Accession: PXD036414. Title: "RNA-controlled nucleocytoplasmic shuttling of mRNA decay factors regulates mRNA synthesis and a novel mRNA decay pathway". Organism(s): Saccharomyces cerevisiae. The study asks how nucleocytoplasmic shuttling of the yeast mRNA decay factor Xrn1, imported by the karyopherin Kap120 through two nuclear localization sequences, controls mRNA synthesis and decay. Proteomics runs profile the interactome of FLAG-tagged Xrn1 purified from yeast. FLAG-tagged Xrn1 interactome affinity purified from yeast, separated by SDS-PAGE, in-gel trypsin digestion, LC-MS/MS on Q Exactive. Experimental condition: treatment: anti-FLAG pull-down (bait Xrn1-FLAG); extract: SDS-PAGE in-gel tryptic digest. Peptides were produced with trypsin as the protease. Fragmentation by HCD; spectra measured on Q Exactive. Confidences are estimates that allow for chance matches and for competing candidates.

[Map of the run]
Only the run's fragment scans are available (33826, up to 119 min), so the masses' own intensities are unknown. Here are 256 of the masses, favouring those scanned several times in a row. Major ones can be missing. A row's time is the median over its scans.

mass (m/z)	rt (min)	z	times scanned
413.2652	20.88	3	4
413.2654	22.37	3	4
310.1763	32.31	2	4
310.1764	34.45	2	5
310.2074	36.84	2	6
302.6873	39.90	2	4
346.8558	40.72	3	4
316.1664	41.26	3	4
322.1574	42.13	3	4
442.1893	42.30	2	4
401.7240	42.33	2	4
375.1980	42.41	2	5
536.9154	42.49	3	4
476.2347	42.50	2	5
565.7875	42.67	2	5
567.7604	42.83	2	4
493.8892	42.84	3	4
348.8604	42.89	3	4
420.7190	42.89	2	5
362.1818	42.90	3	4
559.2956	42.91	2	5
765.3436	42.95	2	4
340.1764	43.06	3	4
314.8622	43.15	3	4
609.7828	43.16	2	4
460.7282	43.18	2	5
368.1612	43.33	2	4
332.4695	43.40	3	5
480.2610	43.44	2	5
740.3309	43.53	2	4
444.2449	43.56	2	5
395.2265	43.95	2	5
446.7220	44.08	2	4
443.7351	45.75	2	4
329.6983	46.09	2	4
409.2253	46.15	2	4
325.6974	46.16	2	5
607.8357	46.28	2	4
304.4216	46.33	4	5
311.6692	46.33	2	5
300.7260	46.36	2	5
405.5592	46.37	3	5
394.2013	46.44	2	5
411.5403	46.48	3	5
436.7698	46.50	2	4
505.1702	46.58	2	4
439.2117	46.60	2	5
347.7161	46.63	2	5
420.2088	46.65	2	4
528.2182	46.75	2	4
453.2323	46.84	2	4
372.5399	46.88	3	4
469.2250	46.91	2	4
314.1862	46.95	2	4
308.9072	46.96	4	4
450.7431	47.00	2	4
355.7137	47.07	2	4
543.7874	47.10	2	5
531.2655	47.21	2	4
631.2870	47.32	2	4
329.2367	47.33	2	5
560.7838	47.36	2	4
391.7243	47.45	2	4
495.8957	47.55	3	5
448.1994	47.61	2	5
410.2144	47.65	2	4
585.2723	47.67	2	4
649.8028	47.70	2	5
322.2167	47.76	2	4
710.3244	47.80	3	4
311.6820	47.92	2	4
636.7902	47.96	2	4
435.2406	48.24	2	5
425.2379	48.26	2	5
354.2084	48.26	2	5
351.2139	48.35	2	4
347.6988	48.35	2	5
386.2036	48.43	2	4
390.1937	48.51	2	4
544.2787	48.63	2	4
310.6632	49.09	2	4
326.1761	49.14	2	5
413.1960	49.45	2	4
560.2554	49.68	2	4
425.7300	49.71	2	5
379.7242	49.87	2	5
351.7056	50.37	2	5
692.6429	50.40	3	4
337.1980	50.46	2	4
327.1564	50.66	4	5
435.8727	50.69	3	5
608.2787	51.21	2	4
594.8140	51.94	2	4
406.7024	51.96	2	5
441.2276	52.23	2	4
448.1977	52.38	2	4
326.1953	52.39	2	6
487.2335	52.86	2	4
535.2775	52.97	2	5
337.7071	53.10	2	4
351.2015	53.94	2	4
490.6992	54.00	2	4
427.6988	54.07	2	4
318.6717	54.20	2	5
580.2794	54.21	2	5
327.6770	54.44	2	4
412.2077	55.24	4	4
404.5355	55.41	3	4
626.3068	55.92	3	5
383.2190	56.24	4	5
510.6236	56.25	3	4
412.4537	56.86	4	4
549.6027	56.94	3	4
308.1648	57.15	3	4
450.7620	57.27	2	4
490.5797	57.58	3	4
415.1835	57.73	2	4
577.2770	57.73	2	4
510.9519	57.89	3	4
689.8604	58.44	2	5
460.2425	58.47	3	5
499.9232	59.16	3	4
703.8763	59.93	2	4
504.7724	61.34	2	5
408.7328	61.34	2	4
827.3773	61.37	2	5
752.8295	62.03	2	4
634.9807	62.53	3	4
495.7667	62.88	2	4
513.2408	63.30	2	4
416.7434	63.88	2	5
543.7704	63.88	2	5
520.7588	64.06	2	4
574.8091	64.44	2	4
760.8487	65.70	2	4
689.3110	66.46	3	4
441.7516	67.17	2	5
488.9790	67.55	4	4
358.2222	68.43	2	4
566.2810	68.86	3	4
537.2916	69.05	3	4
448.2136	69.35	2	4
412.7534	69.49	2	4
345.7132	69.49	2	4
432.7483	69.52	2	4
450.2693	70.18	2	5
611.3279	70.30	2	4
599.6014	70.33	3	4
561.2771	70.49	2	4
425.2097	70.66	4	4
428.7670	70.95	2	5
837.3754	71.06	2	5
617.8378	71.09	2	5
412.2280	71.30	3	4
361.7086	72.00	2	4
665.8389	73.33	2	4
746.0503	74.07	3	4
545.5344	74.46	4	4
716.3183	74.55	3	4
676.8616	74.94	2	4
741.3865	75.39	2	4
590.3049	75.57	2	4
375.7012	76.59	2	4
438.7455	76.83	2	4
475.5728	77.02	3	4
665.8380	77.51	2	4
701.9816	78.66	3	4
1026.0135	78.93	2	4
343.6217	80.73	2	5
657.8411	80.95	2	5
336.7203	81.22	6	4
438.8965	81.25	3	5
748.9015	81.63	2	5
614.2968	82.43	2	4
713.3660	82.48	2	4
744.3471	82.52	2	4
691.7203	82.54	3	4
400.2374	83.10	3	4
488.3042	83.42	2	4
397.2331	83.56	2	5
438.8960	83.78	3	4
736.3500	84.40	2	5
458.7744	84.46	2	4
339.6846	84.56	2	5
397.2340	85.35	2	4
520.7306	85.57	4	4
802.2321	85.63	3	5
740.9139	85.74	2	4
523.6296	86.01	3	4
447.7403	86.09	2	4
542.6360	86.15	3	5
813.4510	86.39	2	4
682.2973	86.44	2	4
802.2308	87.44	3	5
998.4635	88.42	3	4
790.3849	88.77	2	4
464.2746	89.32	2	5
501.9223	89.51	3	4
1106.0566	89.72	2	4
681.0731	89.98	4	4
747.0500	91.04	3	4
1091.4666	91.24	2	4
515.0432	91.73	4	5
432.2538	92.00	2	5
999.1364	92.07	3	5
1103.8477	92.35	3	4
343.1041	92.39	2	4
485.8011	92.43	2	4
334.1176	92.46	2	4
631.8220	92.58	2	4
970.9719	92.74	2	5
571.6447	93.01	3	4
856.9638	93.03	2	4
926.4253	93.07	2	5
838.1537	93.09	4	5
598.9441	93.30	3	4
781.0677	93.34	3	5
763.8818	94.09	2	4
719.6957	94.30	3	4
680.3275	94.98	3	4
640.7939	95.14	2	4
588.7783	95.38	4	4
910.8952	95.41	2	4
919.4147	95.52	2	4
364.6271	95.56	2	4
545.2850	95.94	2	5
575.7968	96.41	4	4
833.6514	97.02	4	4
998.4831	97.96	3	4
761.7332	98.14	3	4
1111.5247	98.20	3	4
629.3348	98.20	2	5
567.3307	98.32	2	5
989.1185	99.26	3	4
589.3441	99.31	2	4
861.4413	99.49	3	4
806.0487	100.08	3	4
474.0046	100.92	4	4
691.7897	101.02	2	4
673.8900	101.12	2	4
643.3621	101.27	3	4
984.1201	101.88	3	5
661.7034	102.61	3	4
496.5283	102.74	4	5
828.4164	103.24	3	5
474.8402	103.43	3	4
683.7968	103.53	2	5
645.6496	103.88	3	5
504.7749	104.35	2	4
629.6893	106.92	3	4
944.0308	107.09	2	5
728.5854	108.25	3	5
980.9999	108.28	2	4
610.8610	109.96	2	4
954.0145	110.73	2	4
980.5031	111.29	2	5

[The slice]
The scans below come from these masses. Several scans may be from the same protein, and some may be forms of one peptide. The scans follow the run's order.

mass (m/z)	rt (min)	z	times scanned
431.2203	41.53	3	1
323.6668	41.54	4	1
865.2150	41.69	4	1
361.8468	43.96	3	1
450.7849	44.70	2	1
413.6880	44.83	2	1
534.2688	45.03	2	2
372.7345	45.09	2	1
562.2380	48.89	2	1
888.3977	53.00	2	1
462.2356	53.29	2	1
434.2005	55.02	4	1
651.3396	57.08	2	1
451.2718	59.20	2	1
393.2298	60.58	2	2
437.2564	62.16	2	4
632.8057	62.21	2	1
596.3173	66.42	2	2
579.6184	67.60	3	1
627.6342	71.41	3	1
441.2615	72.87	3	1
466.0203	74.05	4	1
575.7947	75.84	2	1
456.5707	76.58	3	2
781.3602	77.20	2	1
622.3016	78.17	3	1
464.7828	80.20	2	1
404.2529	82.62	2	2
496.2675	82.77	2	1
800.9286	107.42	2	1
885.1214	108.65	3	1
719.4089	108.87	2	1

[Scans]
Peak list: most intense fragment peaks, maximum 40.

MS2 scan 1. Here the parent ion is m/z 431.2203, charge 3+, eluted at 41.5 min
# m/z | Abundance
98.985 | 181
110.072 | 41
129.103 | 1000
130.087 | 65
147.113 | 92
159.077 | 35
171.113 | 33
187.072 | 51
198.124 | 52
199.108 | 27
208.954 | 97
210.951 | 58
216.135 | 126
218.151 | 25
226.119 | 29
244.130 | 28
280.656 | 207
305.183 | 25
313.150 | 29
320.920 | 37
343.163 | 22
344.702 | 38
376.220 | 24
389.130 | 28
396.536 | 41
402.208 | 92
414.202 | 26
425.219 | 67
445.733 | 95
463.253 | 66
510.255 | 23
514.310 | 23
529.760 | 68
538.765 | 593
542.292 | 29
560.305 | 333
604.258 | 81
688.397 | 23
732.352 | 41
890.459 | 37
Fragment annotation: {"129.10": "y1-H2O", "130.09": "y1-NH3", "147.11": "y1", "159.08": "int. SA", "187.07": "int. GE", "198.12": "b2-H2O", "199.11": "b2-NH3", "216.14": "b2", "218.15": "y2", "244.13": "int. DK", "280.66": "y6++", "305.18": "y3", "343.16": "int. PSAS", "344.70": "y7++", "376.22": "y4", "389.13": "int. GESD", "402.21": "y12+++", "414.20": "int. PSASA", "425.22": "p-H2O+++", "445.73": "y9++", "463.25": "y5", "510.26": "y10++", "529.76": "y11-H2O++", "538.77": "y11++", "542.29": "y6-H2O", "560.31": "y6", "604.26": "b6", "688.40": "y7", "732.35": "b7", "890.46": "y9"}
Sequence: SKGESDKPSASAK
Probability correct: 99%
Runners-up: none in contention
Source protein: Eukaryotic translation initiation factor 5B (FUN12, P39730)

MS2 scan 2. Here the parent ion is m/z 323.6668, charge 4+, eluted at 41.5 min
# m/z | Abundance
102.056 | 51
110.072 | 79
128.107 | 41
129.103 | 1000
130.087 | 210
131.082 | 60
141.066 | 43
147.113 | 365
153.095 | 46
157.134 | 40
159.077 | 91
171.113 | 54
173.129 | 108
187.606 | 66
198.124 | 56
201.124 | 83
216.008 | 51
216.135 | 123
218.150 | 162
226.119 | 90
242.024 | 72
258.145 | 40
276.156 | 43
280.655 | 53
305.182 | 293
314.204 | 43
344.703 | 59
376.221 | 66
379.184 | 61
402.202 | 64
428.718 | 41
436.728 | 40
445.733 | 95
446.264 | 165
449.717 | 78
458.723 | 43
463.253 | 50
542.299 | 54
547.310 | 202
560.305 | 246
Same neutral mass as scan 1, in a different charge state and at about the same time. Recurring here: that scan's y2, y3, y4, y5, y6, y6++, y7++ and y9++.
Fragment annotation: {"102.06": "E immonium", "129.10": "y1-H2O", "130.09": "y1-NH3", "131.08": "int. SA-CO", "141.07": "int. SA-H2O", "147.11": "y1", "153.10": "y3++", "159.08": "int. SA", "198.12": "b2-H2O", "201.12": "y2-NH3", "216.14": "b2", "218.15": "y2", "280.66": "y6++", "305.18": "y3", "344.70": "y7++", "376.22": "y4", "402.20": "b4", "436.73": "y9-H2O++", "445.73": "y9++", "449.72": "b9-H2O++", "458.72": "b9++", "463.25": "y5", "542.30": "y6-H2O", "560.31": "y6"}
Sequence: SKGESDKPSASAK
Probability correct: 99%
Runners-up: none in contention
Source protein: Eukaryotic translation initiation factor 5B (FUN12, P39730)

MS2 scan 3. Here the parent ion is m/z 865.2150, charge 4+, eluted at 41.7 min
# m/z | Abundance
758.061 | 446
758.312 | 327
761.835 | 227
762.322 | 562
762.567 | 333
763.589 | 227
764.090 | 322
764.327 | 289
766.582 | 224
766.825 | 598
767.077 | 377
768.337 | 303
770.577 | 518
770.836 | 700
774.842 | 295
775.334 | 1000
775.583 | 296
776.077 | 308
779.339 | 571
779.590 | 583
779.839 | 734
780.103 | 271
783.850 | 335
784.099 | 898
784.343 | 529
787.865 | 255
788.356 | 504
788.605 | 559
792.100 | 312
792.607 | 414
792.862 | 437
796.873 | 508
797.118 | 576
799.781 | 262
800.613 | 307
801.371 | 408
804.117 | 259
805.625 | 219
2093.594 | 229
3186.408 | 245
Fragment annotation: no ion series assigned
Sequence: unknown

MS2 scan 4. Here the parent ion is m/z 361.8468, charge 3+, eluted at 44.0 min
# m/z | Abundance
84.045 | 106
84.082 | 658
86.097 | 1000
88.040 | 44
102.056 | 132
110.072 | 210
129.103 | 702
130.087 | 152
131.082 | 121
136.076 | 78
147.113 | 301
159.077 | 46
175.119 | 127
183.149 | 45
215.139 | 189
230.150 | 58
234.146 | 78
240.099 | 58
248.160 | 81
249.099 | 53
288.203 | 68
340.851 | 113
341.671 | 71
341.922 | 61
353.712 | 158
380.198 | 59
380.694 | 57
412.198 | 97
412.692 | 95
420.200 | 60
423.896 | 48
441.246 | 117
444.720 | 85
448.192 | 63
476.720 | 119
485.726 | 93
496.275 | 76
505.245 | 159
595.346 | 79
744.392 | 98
Fragment annotation: {"84.05": "E-H2O immonium", "84.08": "K-NH3 immonium", "86.10": "L/I immonium", "102.06": "E immonium", "110.07": "H immonium", "129.10": "y1-H2O", "130.09": "y1-NH3", "147.11": "y1", "215.14": "a2", "230.15": "y2-CH4SO", "412.69": "y7-NH3++", "420.20": "int. AHPN", "441.25": "y4-CH4SO", "476.72": "y8-H2O++", "485.73": "y8++", "505.25": "y4"}
Sequence: LEQAHPNM[+15.9949]K
Probability correct: 90%
Runners-up: none in contention
Source protein: Ribosome biogenesis protein MAK21 (MAK21, Q12176)

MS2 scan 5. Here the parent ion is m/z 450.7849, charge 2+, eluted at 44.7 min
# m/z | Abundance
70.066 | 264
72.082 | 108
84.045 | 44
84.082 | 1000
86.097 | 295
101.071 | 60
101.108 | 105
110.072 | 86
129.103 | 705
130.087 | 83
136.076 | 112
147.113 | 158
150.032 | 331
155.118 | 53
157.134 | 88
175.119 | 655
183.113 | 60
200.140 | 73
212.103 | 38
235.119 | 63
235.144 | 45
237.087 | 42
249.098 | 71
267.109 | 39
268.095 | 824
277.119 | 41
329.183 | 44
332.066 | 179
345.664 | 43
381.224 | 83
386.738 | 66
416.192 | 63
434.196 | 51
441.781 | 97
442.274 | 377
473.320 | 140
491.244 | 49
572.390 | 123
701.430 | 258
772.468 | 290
Fragment annotation: {"72.08": "V immonium", "84.05": "E-H2O immonium", "84.08": "K-NH3 immonium", "86.10": "L/I immonium", "101.11": "a1", "175.12": "y1", "183.11": "b2-NH3", "200.14": "b2", "329.18": "b3", "386.74": "y7++", "441.78": "p-H2O++", "442.27": "p-NH3++", "473.32": "y4", "572.39": "y5", "701.43": "y6", "772.47": "y7"}
Sequence: KAEVGLKR
Probability correct: 99%
Runners-up: none in contention
Source protein: Ribosome-associated molecular chaperone SSB1 (SSB1, P11484) (or a close relative)

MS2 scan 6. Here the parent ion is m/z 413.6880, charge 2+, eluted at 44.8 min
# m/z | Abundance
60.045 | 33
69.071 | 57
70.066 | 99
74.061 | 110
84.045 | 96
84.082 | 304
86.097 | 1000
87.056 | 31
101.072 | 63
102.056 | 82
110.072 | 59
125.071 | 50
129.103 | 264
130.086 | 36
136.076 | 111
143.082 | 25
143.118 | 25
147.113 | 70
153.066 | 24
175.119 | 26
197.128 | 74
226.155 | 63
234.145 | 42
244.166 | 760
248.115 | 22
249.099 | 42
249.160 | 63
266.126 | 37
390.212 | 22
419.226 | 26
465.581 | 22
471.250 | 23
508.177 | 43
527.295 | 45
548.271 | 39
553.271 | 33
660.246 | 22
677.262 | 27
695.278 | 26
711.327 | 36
Fragment annotation: {"60.05": "S immonium", "74.06": "T immonium", "84.05": "E-H2O immonium", "87.06": "N immonium", "102.06": "E immonium", "136.08": "Y immonium", "175.12": "y1", "390.21": "y3", "553.27": "y4"}
Sequence: GSEYTNR
Probability correct: 90%
Runners-up: none in contention
Source protein: Transposon Ty1-DR6 Gag-Pol polyprotein (TY1B-DR6, P0C2I3) (or a close relative)

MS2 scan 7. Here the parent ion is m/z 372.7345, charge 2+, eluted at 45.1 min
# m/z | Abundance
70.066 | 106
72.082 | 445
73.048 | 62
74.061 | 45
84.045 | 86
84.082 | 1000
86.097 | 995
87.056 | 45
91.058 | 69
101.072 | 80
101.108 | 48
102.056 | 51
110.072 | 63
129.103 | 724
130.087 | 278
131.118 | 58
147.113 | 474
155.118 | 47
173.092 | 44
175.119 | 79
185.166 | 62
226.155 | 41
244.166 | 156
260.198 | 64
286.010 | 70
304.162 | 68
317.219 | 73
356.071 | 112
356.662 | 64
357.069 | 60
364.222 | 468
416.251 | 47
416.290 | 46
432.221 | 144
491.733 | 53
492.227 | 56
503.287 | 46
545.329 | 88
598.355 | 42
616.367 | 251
Against scan 5, this peptide measures about 156.10 Da lighter. Moved by the same mass: that scan's y4 to 317.22 (y3 here), y5 to 416.29 (y4 here), y6 to 545.33 (y5 here), y7 to 616.37 (y6 here).
Fragment annotation: {"72.08": "V immonium", "84.05": "E-H2O immonium", "84.08": "K-NH3 immonium", "86.10": "L/I immonium", "101.11": "a1", "102.06": "E immonium", "129.10": "y1-H2O", "130.09": "y1-NH3", "147.11": "y1", "260.20": "y2", "317.22": "y3", "364.22": "p-NH3++", "416.29": "y4", "545.33": "y5", "598.36": "b6", "616.37": "y6"}
Sequence: KAEVGLK
Probability correct: 99%
Runners-up: none in contention
Source protein: Ribosome-associated molecular chaperone SSB1 (SSB1, P11484) (or a close relative)

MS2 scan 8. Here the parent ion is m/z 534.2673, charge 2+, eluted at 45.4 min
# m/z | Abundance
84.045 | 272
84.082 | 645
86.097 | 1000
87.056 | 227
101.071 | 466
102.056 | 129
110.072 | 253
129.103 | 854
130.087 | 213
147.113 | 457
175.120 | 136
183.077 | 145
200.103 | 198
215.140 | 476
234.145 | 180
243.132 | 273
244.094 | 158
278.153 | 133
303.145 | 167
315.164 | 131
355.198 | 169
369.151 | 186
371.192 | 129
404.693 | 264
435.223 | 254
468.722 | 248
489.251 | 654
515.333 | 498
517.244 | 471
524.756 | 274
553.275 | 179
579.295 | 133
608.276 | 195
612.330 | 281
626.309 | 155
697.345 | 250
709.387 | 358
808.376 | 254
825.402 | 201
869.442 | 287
Fragment annotation: {"84.05": "E-H2O immonium", "84.08": "K-NH3 immonium", "86.10": "L/I immonium", "87.06": "N immonium", "101.07": "Q immonium", "102.06": "E immonium", "110.07": "H immonium", "129.10": "y1-H2O", "130.09": "y1-NH3", "147.11": "y1", "200.10": "int. QA", "215.14": "a2", "243.13": "b2", "278.15": "y2", "371.19": "b3", "404.69": "y7-NH3++", "468.72": "y8-H2O++", "489.25": "y4", "579.30": "b5", "626.31": "y5", "697.35": "y6", "808.38": "y7-NH3", "825.40": "y7"}
Sequence: LEQAHPNMK
Probability correct: 99%
Runners-up: none in contention
Source protein: Ribosome biogenesis protein MAK21 (MAK21, Q12176)

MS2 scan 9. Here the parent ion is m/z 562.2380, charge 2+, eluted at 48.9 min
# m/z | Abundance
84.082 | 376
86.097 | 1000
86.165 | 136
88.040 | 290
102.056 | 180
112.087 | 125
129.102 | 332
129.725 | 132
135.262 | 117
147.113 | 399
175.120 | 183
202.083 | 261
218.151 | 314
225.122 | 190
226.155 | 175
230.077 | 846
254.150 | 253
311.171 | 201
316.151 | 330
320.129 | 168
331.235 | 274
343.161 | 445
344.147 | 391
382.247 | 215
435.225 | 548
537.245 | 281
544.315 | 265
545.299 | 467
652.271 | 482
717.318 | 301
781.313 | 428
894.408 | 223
Fragment annotation: {"86.10": "L/I immonium", "88.04": "D immonium", "102.06": "E immonium", "112.09": "R-NH3 immonium", "175.12": "y1", "202.08": "a2", "230.08": "b2", "343.16": "b3", "537.25": "y4", "652.27": "y5", "717.32": "y6-CH4SO", "781.31": "y6"}
Sequence: NDLEDQM[+15.9949]SR
Probability correct: 99%
Runners-up: none in contention
Source protein: WD repeat-containing protein JIP5 (JIP5, Q06214)

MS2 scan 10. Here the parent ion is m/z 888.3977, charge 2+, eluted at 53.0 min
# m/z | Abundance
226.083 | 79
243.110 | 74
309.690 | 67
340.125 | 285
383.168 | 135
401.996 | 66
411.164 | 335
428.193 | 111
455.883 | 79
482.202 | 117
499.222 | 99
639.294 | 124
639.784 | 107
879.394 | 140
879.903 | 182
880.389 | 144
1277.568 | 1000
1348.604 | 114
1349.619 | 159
Fragment annotation: {"226.08": "b2-NH3", "243.11": "b2", "340.13": "b3-NH3", "411.16": "b4-NH3", "428.19": "b4", "482.20": "b5-NH3", "499.22": "b5", "639.29": "y11++", "879.39": "p-H2O++", "879.90": "p-H2O++ isotope", "1277.57": "y11", "1348.60": "y12", "1349.62": "y12 isotope"}
Sequence: QNNAAPEGEQTTC[+57.0215]VEK
Probability correct: 60%
Runners-up: something unlisted (40%)
Source protein: ATP-dependent RNA helicase HAS1 (HAS1, Q03532), if the peptide is right

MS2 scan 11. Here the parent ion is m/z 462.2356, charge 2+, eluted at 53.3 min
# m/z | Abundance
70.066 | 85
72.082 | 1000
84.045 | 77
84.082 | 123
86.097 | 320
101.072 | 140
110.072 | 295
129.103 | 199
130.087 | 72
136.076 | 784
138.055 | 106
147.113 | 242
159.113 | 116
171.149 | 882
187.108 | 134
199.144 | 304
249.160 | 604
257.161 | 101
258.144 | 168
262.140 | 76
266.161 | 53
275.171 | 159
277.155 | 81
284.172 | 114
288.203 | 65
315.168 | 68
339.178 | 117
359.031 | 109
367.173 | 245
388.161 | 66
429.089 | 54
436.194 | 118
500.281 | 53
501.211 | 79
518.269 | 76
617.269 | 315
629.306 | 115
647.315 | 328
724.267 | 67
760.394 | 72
Fragment annotation: {"84.05": "E-H2O immonium", "84.08": "K-NH3 immonium", "86.10": "L/I immonium", "110.07": "H immonium", "129.10": "y1-H2O", "130.09": "y1-NH3", "136.08": "Y immonium", "147.11": "y1", "249.16": "a2", "266.16": "y2-H2O", "277.16": "b2", "284.17": "y2", "501.21": "int. EAYH", "518.27": "y4", "629.31": "y5-H2O", "647.32": "y5", "760.39": "y6"}
Sequence: YIEAYHK
Probability correct: 99%
Runners-up: none in contention
Source protein: Transposon Ty1-DR6 Gag-Pol polyprotein (TY1B-DR6, P0C2I3) (or a close relative)

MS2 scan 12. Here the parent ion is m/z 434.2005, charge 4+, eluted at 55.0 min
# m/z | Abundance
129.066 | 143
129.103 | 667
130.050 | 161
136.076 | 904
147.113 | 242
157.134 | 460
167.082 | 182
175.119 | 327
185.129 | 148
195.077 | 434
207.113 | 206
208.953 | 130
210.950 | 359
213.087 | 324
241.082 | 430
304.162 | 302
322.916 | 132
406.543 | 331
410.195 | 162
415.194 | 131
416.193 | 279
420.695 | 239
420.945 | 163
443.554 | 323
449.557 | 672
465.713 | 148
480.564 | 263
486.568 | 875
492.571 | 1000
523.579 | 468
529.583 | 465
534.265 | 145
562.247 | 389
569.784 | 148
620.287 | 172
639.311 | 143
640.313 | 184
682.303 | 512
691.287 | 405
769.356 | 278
Fragment annotation: {"175.12": "y1", "241.08": "b2-H2O", "304.16": "y2", "406.54": "y9+++", "410.20": "y6++", "415.19": "y3-H2O", "449.56": "y10+++", "465.71": "y7-H2O++", "492.57": "y11+++", "562.25": "y4", "691.29": "y5"}
Sequence: EEEERLEKEEEER
Probability correct: 99%
Runners-up: none in contention
Source protein: Eukaryotic translation initiation factor 5B (FUN12, P39730)

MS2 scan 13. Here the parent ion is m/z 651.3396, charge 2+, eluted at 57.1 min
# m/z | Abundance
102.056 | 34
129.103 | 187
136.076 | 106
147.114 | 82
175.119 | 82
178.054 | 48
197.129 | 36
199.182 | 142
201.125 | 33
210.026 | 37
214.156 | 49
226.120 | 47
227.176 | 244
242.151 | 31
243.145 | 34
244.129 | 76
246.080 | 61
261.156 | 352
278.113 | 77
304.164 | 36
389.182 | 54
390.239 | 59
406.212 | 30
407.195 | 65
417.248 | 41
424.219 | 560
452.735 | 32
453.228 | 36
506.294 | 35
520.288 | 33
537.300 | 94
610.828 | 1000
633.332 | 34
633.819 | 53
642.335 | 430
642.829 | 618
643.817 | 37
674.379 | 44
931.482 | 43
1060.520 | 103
Fragment annotation: {"102.06": "E immonium", "175.12": "y1", "214.16": "a2", "242.15": "b2", "304.16": "y2", "417.25": "y3", "642.34": "p-H2O++", "642.83": "p-NH3++", "674.38": "y5", "931.48": "y7", "1060.52": "y8"}
Sequence: QLEEQEKLER
Probability correct: 99%
Runners-up: none in contention
Source protein: Eukaryotic translation initiation factor 5B (FUN12, P39730)

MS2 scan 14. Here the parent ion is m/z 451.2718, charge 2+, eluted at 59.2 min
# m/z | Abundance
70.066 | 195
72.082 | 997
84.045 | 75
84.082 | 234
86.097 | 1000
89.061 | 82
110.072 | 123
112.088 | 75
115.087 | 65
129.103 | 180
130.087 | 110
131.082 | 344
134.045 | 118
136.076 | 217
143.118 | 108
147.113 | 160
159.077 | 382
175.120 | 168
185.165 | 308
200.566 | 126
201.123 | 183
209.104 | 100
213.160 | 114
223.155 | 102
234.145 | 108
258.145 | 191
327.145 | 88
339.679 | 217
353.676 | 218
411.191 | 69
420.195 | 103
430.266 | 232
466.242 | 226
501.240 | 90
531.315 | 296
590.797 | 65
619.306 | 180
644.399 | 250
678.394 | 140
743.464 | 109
Fragment annotation: {"70.07": "P immonium", "72.08": "V immonium", "84.08": "K-NH3 immonium", "86.10": "L/I immonium", "129.10": "y1-H2O", "130.09": "y1-NH3", "131.08": "a2", "147.11": "y1", "159.08": "b2", "185.17": "int. VI-CO", "213.16": "int. VI", "234.15": "y2", "258.15": "b3", "430.27": "y4", "531.32": "y5", "644.40": "y6", "743.46": "y7"}
Sequence: SAVITPVSK
Probability correct: 99%
Runners-up: none in contention
Source protein: Trehalose synthase complex regulatory subunit TPS3 (TPS3, P38426)

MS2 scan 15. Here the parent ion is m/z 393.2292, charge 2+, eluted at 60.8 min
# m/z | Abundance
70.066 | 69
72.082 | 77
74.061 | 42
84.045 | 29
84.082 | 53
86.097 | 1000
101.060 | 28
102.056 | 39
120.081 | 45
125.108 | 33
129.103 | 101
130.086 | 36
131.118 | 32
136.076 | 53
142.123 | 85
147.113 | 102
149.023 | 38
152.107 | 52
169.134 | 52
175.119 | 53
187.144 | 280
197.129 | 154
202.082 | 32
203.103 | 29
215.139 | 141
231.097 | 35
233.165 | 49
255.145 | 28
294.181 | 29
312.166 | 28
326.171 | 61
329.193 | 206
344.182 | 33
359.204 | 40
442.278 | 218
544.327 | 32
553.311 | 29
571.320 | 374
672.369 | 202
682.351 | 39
Fragment annotation: {"70.07": "P immonium", "74.06": "T immonium", "84.05": "E-H2O immonium", "86.10": "L/I immonium", "102.06": "E immonium", "175.12": "y1", "187.14": "a2", "197.13": "b2-H2O", "203.10": "int. TE-CO", "215.14": "b2", "231.10": "int. TE", "255.15": "y2-NH3", "312.17": "y3-NH3", "326.17": "b3-H2O", "329.19": "y3", "344.18": "b3", "442.28": "y4", "553.31": "y5-H2O", "571.32": "y5", "672.37": "y6"}
Sequence: LTELGPR
Probability correct: 99%
Runners-up: none in contention
Source protein: Ribosome biogenesis protein SSF1 (SSF1, P38789) (or a close relative)

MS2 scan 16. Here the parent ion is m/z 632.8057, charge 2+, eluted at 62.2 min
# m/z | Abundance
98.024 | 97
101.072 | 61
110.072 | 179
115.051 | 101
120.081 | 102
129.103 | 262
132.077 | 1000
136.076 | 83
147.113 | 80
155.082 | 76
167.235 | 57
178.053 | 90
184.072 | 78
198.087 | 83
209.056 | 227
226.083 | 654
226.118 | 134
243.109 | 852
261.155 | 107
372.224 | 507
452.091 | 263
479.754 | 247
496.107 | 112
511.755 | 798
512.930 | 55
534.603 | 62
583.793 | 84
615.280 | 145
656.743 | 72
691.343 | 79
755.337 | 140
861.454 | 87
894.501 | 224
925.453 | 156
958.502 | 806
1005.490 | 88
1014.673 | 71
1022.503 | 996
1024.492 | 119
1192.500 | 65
Fragment annotation: {"101.07": "Q immonium", "129.10": "y1-H2O", "147.11": "y1", "155.08": "int. PG", "226.08": "b2-NH3", "226.12": "int. QP", "243.11": "b2", "261.16": "y2", "479.75": "y9-CH4SO++", "511.76": "y9++", "691.34": "y6-CH4SO", "755.34": "y6", "861.45": "y8-CH4SO", "925.45": "y8", "958.50": "y9-CH4SO", "1022.50": "y9"}
Sequence: NQPGLSM[+15.9949]M[+15.9949]LNK
Probability correct: 99%
Runners-up: none in contention
Source protein: Ribosome biogenesis protein MAK21 (MAK21, Q12176)

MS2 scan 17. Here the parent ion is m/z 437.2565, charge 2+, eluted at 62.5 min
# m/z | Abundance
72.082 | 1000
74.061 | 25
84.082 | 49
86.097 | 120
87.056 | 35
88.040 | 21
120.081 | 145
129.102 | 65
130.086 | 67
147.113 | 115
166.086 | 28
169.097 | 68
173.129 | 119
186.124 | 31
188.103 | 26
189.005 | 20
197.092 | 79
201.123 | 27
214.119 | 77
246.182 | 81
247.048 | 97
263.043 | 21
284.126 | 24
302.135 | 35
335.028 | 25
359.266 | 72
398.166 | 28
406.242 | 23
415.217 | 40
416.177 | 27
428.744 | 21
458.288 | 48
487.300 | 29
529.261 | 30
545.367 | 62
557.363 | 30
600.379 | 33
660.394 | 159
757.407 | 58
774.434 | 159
Fragment annotation: {"72.08": "V immonium", "84.08": "K-NH3 immonium", "86.10": "L/I immonium", "87.06": "N immonium", "88.04": "D immonium", "129.10": "y1-H2O", "130.09": "y1-NH3", "147.11": "y1", "186.12": "a2", "197.09": "b2-NH3", "214.12": "b2", "246.18": "y2", "284.13": "int. DSV-H2O", "302.14": "int. DSV", "359.27": "y3", "398.17": "b4-H2O", "415.22": "int. DSVL", "416.18": "b4", "428.74": "p-NH3++", "545.37": "y5", "660.39": "y6", "757.41": "y7-NH3", "774.43": "y7"}
Sequence: VNDSVLVK
Probability correct: 99%
Runners-up: none in contention
Source protein: Ribosome biogenesis protein MAK21 (MAK21, Q12176)

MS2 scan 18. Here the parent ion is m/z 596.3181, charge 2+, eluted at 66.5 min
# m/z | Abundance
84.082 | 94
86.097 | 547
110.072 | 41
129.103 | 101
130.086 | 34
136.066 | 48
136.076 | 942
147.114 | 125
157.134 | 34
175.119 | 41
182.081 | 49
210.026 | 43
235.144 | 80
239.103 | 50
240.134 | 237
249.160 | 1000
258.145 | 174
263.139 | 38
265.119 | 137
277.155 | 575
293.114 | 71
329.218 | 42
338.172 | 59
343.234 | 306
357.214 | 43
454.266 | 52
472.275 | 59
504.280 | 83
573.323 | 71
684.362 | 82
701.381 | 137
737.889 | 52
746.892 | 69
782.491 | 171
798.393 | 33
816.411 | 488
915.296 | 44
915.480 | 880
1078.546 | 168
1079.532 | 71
Fragment annotation: {"84.08": "K-NH3 immonium", "86.10": "L/I immonium", "129.10": "y1-H2O", "130.09": "y1-NH3", "136.08": "Y immonium", "147.11": "y1", "235.14": "int. YV-CO", "249.16": "a2", "263.14": "int. YV", "277.16": "b2", "343.23": "y3", "454.27": "y4-H2O", "472.28": "y4", "573.32": "y5", "684.36": "y6-NH3", "701.38": "y6", "798.39": "y7-H2O", "816.41": "y7", "915.48": "y8", "1078.55": "y9"}
Sequence: LYVDQTEPVK
Probability correct: 99%
Runners-up: none in contention
Source protein: Nicotinamide/nicotinic acid mononucleotide adenylyltransferase 1 (NMA1, Q06178)

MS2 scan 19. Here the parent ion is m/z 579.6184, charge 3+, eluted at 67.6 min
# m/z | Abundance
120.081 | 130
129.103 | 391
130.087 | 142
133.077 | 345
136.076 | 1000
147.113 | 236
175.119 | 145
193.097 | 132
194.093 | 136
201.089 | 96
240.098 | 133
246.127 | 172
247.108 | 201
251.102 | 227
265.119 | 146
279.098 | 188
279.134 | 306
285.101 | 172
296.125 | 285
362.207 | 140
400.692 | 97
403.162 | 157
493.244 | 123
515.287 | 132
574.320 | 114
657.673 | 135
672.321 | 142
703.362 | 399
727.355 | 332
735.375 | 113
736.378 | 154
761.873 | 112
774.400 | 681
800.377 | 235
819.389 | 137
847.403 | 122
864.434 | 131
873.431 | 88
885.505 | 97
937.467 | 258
Fragment annotation: {"129.10": "y1-H2O", "130.09": "y1-NH3", "136.08": "Y immonium", "147.11": "y1", "201.09": "int. EA", "400.69": "b7++", "574.32": "y5", "672.32": "b6", "703.36": "y6", "761.87": "y13++", "774.40": "y7", "800.38": "b7", "819.39": "y14++", "937.47": "y8"}
Sequence: VDKEAEQYAEQEGIK
Probability correct: 99%
Runners-up: none in contention
Source protein: Eukaryotic translation initiation factor 5B (FUN12, P39730)

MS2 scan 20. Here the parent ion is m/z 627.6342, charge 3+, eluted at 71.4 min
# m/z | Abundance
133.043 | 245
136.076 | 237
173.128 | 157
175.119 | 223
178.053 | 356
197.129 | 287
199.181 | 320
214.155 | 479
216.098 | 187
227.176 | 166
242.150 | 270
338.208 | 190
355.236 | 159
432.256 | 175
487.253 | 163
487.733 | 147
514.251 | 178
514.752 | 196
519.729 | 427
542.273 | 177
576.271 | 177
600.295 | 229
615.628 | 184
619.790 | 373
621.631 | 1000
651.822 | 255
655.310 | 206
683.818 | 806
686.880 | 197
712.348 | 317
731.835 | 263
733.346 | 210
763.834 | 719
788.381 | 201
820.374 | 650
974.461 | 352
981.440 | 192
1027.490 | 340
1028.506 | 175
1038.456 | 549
Fragment annotation: {"133.04": "C(cam) immonium", "175.12": "y1", "199.18": "int. LL-CO", "214.16": "a2", "216.10": "int. GAS", "227.18": "int. LL", "242.15": "b2", "338.21": "b3-NH3", "355.24": "b3", "432.26": "y3", "487.73": "y9-CH4SO++", "519.73": "y9++", "576.27": "y10++", "619.79": "y11++", "621.63": "p-H2O+++", "651.82": "y13-CH4SO++", "655.31": "y12++", "683.82": "y13++", "712.35": "b7-H2O", "731.84": "y14-CH4SO++", "733.35": "y6", "763.83": "y14++", "788.38": "y15-CH4SO++", "820.37": "y15++", "974.46": "y9-CH4SO", "981.44": "y8", "1038.46": "y9"}
Sequence: QLLC[+57.0215]GASIGTM[+15.9949]DADKER
Probability correct: 99%
Runners-up: none in contention
Source protein: Inosine-5'-monophosphate dehydrogenase 2 (IMD2, P38697)

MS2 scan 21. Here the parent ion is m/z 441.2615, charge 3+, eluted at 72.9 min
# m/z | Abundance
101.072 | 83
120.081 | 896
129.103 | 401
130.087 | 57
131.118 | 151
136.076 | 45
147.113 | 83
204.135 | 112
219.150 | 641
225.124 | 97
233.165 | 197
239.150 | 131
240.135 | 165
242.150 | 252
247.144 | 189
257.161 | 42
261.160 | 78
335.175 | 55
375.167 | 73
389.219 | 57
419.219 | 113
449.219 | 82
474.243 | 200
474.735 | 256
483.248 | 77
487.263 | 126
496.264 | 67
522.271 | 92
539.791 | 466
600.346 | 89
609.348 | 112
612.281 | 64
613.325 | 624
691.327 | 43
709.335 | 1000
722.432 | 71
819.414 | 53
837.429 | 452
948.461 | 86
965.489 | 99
Fragment annotation: {"101.07": "Q immonium", "487.26": "y5", "496.26": "b4", "600.35": "y6", "609.35": "b5", "722.43": "b6"}
Sequence: NRPQILIGTPGR
Probability correct: 90%
Runners-up: none in contention
Source protein: ATP-dependent rRNA helicase SPB4 (SPB4, P25808)
Likely co-fragmented peptide: VFLQKPYNMGK (3+), giving y1 147.11, y2 204.14, b2 247.14, y3 335.18, y4 449.22, y5 612.28, y6 709.34, y7 837.43, y8 965.49

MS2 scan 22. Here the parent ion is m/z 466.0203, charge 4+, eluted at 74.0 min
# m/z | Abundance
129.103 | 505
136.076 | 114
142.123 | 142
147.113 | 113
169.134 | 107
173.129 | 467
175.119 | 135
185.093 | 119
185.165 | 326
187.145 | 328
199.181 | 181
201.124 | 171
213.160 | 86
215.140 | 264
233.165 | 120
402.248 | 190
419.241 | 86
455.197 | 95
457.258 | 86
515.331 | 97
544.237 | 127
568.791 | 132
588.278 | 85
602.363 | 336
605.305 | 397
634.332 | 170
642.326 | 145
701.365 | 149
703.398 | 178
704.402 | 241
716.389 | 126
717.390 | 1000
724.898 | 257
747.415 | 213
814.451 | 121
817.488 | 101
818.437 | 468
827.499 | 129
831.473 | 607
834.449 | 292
Fragment annotation: {"129.10": "y1-H2O", "147.11": "y1", "185.17": "a2", "213.16": "b2", "716.39": "y12-NH3++", "724.90": "y12++", "827.50": "y7"}
Sequence: VISLEINHQPVQEVKK
Probability correct: 90%
Runners-up: none in contention
Source protein: Eukaryotic translation initiation factor 5B (FUN12, P39730)

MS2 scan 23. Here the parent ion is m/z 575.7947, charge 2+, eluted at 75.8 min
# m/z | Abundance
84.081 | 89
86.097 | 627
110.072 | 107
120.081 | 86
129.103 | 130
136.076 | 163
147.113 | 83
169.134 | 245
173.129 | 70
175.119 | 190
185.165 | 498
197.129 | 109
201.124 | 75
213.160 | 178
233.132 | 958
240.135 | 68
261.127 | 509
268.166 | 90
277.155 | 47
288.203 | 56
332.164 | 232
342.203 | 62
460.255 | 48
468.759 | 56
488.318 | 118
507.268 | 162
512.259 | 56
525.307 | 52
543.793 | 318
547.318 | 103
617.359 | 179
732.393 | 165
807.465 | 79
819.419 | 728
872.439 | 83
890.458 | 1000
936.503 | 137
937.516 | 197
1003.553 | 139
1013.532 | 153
Fragment annotation: {"86.10": "L/I immonium", "173.13": "int. SL-CO", "175.12": "y1", "197.13": "b2-CH4SO", "201.12": "int. SL", "233.13": "a2", "261.13": "b2", "268.17": "b3-CH4SO", "288.20": "y2", "332.16": "b3", "488.32": "y4", "543.79": "p-CH4SO++", "617.36": "y5", "732.39": "y6", "819.42": "y7", "872.44": "y8-H2O", "890.46": "y8", "1003.55": "y9"}
Sequence: M[+15.9949]LASDESLLR
Probability correct: 99%
Runners-up: none in contention
Source protein: 26S proteasome regulatory subunit RPN2 (RPN2, P32565)

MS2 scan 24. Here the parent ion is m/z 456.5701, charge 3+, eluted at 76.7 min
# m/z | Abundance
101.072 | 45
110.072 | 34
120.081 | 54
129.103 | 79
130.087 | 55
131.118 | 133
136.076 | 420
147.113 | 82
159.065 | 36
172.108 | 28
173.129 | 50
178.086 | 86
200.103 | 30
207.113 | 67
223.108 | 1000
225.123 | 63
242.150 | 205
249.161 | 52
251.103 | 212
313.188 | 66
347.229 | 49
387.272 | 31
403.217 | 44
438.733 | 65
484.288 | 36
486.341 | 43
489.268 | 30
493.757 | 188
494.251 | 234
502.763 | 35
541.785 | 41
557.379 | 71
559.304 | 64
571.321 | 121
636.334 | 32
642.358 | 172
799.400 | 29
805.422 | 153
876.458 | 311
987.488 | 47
Fragment annotation: {"101.07": "Q immonium", "110.07": "H immonium", "129.10": "y1-H2O", "130.09": "y1-NH3", "136.08": "Y immonium", "147.11": "y1", "172.11": "int. QA-CO", "200.10": "int. QA", "223.11": "a2", "242.15": "int. LQ", "251.10": "b2", "313.19": "int. LQA", "347.23": "y3", "403.22": "y7++", "438.73": "y8++", "484.29": "y4", "493.76": "y9-H2O++", "494.25": "y9-NH3++", "502.76": "y9++", "559.30": "y10++", "571.32": "y5", "642.36": "y6", "805.42": "y7", "876.46": "y8", "987.49": "y9-NH3"}
Sequence: SYLQAYASHSLK
Probability correct: 99%
Runners-up: none in contention
Source protein: ATP-dependent RNA helicase HAS1 (HAS1, Q03532)

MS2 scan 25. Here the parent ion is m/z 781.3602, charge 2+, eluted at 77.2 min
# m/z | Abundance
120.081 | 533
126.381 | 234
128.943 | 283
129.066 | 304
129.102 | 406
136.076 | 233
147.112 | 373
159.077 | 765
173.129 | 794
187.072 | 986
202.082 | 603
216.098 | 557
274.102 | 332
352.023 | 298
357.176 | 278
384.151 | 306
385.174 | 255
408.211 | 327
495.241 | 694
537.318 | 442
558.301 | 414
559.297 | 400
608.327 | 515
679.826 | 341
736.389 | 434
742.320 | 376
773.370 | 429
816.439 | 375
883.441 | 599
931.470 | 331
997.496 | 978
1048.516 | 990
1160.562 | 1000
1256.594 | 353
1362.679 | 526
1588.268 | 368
Fragment annotation: {"120.08": "F immonium", "129.10": "y1-H2O", "136.08": "Y immonium", "147.11": "y1", "159.08": "a2", "187.07": "b2", "216.10": "int. SQ", "274.10": "b3", "384.15": "b4-H2O", "408.21": "y4", "495.24": "y5", "608.33": "y6", "679.83": "y12-NH3++", "736.39": "y7", "883.44": "y8", "997.50": "y9", "1160.56": "y10"}
Sequence: DASQYNFQLSSSSK
Probability correct: 99%
Runners-up: none in contention
Source protein: Suppressor of yeast profilin deletion (SYP1, P25623)

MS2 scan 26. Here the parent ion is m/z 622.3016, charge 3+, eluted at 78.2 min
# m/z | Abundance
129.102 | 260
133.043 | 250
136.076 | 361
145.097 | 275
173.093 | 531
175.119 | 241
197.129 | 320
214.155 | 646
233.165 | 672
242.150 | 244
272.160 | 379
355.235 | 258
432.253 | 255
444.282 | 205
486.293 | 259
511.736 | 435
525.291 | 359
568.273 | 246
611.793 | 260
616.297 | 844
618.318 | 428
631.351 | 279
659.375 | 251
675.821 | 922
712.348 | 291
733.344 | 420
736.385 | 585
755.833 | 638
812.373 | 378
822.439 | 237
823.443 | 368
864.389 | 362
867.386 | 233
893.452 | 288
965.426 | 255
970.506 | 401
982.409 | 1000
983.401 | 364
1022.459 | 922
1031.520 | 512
Relative to scan 20, the neutral mass is about 16.00 Da lighter. Shared peaks include that scan's b2, b3, y1, y3 and y6. Shifted by that mass, divided by the ion's charge: scan 20's y8 to 965.43, y9 to 1022.46, y9++ to 511.74, y10++ to 568.27, y11++ to 611.79.
Fragment annotation: {"133.04": "C(cam) immonium", "175.12": "y1", "214.16": "a2", "242.15": "b2", "272.16": "int. ASI", "355.24": "b3", "432.25": "y3", "511.74": "y9++", "568.27": "y10++", "611.79": "y11++", "616.30": "p-H2O+++", "618.32": "y5", "675.82": "y13++", "712.35": "b7-H2O", "733.34": "y6", "755.83": "y14++", "812.37": "y15++", "864.39": "y7", "965.43": "y8", "1022.46": "y9"}
Sequence: QLLC[+57.0215]GASIGTMDADKER
Probability correct: 99%
Runners-up: none in contention
Source protein: Inosine-5'-monophosphate dehydrogenase 2 (IMD2, P38697)

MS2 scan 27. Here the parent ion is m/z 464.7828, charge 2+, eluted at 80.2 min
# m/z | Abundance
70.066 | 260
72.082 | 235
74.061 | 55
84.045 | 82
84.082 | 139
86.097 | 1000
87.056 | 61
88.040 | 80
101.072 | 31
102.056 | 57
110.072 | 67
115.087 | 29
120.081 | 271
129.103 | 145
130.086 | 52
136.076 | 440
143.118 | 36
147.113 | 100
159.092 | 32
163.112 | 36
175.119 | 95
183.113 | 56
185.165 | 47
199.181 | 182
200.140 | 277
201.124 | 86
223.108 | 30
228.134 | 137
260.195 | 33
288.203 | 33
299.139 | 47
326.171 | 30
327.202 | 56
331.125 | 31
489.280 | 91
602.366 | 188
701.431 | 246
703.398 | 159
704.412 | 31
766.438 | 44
Fragment annotation: {"72.08": "V immonium", "86.10": "L/I immonium", "87.06": "a1", "175.12": "y1", "183.11": "int. LS-H2O", "200.14": "a2", "201.12": "int. LS", "228.13": "b2", "288.20": "y2", "327.20": "b3", "489.28": "y4", "602.37": "y5", "701.43": "y6"}
Sequence: NLVLSNIR
Probability correct: 99%
Runners-up: none in contention
Source protein: Putative guanine nucleotide-exchange factor SED4 (SED4, P25365)

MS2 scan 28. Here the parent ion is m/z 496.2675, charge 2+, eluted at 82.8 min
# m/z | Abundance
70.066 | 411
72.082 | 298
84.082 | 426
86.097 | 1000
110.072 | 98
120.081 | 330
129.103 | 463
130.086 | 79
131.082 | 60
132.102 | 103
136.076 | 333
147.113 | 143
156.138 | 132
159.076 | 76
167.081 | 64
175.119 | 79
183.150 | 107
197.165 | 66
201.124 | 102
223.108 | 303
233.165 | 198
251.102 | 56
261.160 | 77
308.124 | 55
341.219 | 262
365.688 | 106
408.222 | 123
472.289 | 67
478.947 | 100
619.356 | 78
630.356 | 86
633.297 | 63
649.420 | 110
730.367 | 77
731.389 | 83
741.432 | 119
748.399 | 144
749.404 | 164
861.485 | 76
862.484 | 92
Fragment annotation: {"70.07": "P immonium", "72.08": "V immonium", "84.08": "K-NH3 immonium", "120.08": "F immonium", "129.10": "y1-H2O", "130.09": "y1-NH3", "136.08": "Y immonium", "147.11": "y1", "223.11": "a2", "251.10": "b2", "308.12": "b3", "341.22": "y3", "633.30": "b6-H2O", "741.43": "y7"}
Sequence: SYGFPVPPK
Probability correct: 95%
Runners-up: none in contention
Source protein: ATP-dependent RNA helicase HAS1 (HAS1, Q03532)

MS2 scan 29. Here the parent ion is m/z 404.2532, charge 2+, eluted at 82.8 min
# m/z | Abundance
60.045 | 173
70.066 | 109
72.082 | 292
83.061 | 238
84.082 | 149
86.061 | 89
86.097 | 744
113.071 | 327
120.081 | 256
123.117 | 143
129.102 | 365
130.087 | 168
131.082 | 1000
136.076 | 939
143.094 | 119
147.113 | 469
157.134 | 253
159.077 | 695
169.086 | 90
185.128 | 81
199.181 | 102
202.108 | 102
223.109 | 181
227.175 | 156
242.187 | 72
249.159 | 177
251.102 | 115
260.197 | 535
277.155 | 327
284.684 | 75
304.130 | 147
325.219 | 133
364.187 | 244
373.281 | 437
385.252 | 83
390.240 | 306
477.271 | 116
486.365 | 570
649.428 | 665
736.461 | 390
Fragment annotation: {"60.05": "S immonium", "84.08": "K-NH3 immonium", "86.10": "L/I immonium", "129.10": "y1-H2O", "130.09": "y1-NH3", "131.08": "a2", "136.08": "Y immonium", "147.11": "y1", "159.08": "b2", "199.18": "int. LL-CO", "223.11": "int. SY-CO", "227.18": "int. LL", "242.19": "y2-H2O", "249.16": "int. YL-CO", "251.10": "int. SY", "260.20": "y2", "277.16": "int. YL", "304.13": "b3-H2O", "325.22": "y5++", "364.19": "int. SYL", "373.28": "y3", "390.24": "int. YLL", "477.27": "int. SYLL", "486.37": "y4", "649.43": "y5", "736.46": "y6"}
Sequence: ASYLLLK
Probability correct: 99%
Runners-up: none in contention
Source protein: Ribosome biogenesis protein MAK21 (MAK21, Q12176)

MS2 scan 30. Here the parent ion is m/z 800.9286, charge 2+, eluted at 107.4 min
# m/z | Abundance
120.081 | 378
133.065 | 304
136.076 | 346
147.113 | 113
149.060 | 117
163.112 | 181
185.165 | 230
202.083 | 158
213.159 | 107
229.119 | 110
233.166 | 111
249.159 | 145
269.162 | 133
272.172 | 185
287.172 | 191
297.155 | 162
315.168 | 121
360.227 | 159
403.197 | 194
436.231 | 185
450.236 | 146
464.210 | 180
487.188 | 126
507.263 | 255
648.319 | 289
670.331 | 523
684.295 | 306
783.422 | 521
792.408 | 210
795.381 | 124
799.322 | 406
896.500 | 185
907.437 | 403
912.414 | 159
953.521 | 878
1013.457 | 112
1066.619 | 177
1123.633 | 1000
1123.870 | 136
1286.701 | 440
Fragment annotation: {"120.08": "F immonium", "136.08": "Y immonium", "202.08": "b3", "287.17": "a4", "297.16": "b4-H2O", "315.17": "b4", "436.23": "y4", "507.26": "y5", "670.33": "y6", "783.42": "y7", "792.41": "p-NH3++", "896.50": "y8", "953.52": "y9", "1066.62": "y10", "1123.63": "y11", "1286.70": "y12"}
Sequence: GGSLYGLGLIYAGFGR
Probability correct: 99%
Runners-up: none in contention
Source protein: 26S proteasome regulatory subunit RPN2 (RPN2, P32565)

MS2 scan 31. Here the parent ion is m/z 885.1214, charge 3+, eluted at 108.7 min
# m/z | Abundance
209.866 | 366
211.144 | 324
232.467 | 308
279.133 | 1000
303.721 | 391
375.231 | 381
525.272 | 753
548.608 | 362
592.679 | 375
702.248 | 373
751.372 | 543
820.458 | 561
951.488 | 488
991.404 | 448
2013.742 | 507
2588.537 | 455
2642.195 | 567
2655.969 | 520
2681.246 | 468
Fragment annotation: no ion series assigned
Sequence: no reliable match

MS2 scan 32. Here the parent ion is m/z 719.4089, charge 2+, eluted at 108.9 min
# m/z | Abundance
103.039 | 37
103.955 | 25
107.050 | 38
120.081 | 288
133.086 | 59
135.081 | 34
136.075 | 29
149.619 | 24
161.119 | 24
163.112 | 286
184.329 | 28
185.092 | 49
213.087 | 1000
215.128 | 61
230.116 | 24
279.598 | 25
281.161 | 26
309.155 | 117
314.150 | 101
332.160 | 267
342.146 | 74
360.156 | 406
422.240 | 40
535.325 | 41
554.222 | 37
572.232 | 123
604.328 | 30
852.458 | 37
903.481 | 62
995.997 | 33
Fragment annotation: {"281.16": "a3", "309.16": "b3", "422.24": "b4", "535.33": "b5", "903.48": "y8"}
Sequence: NPPLLTNEDIIAK
Probability correct: 30%
Runners-up: something unlisted (70%)
Source protein: Probable guanine deaminase (GUD1, Q07729), if the peptide is right

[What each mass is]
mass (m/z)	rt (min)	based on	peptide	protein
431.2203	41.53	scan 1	SKGESDKPSASAK	FUN12
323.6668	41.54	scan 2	SKGESDKPSASAK	FUN12
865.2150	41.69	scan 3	no label	-
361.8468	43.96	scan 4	LEQAHPNM[+15.9949]K	MAK21
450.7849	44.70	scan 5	KAEVGLKR	SSB1 (or a close relative)
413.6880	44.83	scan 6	GSEYTNR	TY1B-DR6 (or a close relative)
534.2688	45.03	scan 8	LEQAHPNMK	MAK21
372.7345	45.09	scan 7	KAEVGLK	SSB1 (or a close relative)
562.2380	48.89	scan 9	NDLEDQM[+15.9949]SR	JIP5
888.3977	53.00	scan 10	QNNAAPEGEQTTC[+57.0215]VEK (uncertain)	HAS1, if the peptide is right
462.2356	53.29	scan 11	YIEAYHK	TY1B-DR6 (or a close relative)
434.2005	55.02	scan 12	EEEERLEKEEEER	FUN12
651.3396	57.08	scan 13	QLEEQEKLER	FUN12
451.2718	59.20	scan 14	SAVITPVSK	TPS3
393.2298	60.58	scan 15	LTELGPR	SSF1 (or a close relative)
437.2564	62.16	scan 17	VNDSVLVK	MAK21
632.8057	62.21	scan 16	NQPGLSM[+15.9949]M[+15.9949]LNK	MAK21
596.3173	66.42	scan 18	LYVDQTEPVK	NMA1
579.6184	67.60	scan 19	VDKEAEQYAEQEGIK	FUN12
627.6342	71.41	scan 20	QLLC[+57.0215]GASIGTM[+15.9949]DADKER	IMD2
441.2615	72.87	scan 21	NRPQILIGTPGR	SPB4
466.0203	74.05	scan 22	VISLEINHQPVQEVKK	FUN12
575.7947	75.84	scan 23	M[+15.9949]LASDESLLR	RPN2
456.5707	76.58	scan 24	SYLQAYASHSLK	HAS1
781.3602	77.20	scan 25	DASQYNFQLSSSSK	SYP1
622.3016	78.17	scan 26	QLLC[+57.0215]GASIGTMDADKER	IMD2
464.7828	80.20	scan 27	NLVLSNIR	SED4
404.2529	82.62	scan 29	ASYLLLK	MAK21
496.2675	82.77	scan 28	SYGFPVPPK	HAS1
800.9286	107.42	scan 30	GGSLYGLGLIYAGFGR	RPN2
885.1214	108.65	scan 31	no label	-
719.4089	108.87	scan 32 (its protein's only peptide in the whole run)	NPPLLTNEDIIAK (only a guess)	GUD1, if the peptide is right (rests on one peptide)

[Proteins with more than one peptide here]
- Scans 1, 2, 12, 13, 19 and 22: 5 peptides of Eukaryotic translation initiation factor 5B (FUN12, P39730). These scans cover residues 148-160, 182-204, 815-829 and 917-932 of its 1002 residues.
- Scans 4, 8, 16, 17 and 29: 4 peptides of Ribosome biogenesis protein MAK21 (MAK21, Q12176). These scans cover residues 346-356, 431-446 and 815-822 of its 1025 residues.
- Scans 5 and 7: 2 peptides of Ribosome-associated molecular chaperone SSB1 (SSB1, P11484). These scans cover residues 597-604 of its 613 residues. Each could also come from a close relative.
- Scans 6 and 11: 2 peptides of Transposon Ty1-DR6 Gag-Pol polyprotein (TY1B-DR6, P0C2I3). These scans cover residues 738-744 and 1250-1256 of its 1755 residues. Each could also come from a close relative.
- Scans 23 and 30: 2 peptides of 26S proteasome regulatory subunit RPN2 (RPN2, P32565). These scans cover residues 402-417 and 539-548 of its 945 residues.
- Scans 24 and 28: 2 peptides of ATP-dependent RNA helicase HAS1 (HAS1, Q03532). These scans cover residues 449-460 and 476-484 of its 505 residues. Scan 10 may belong here too.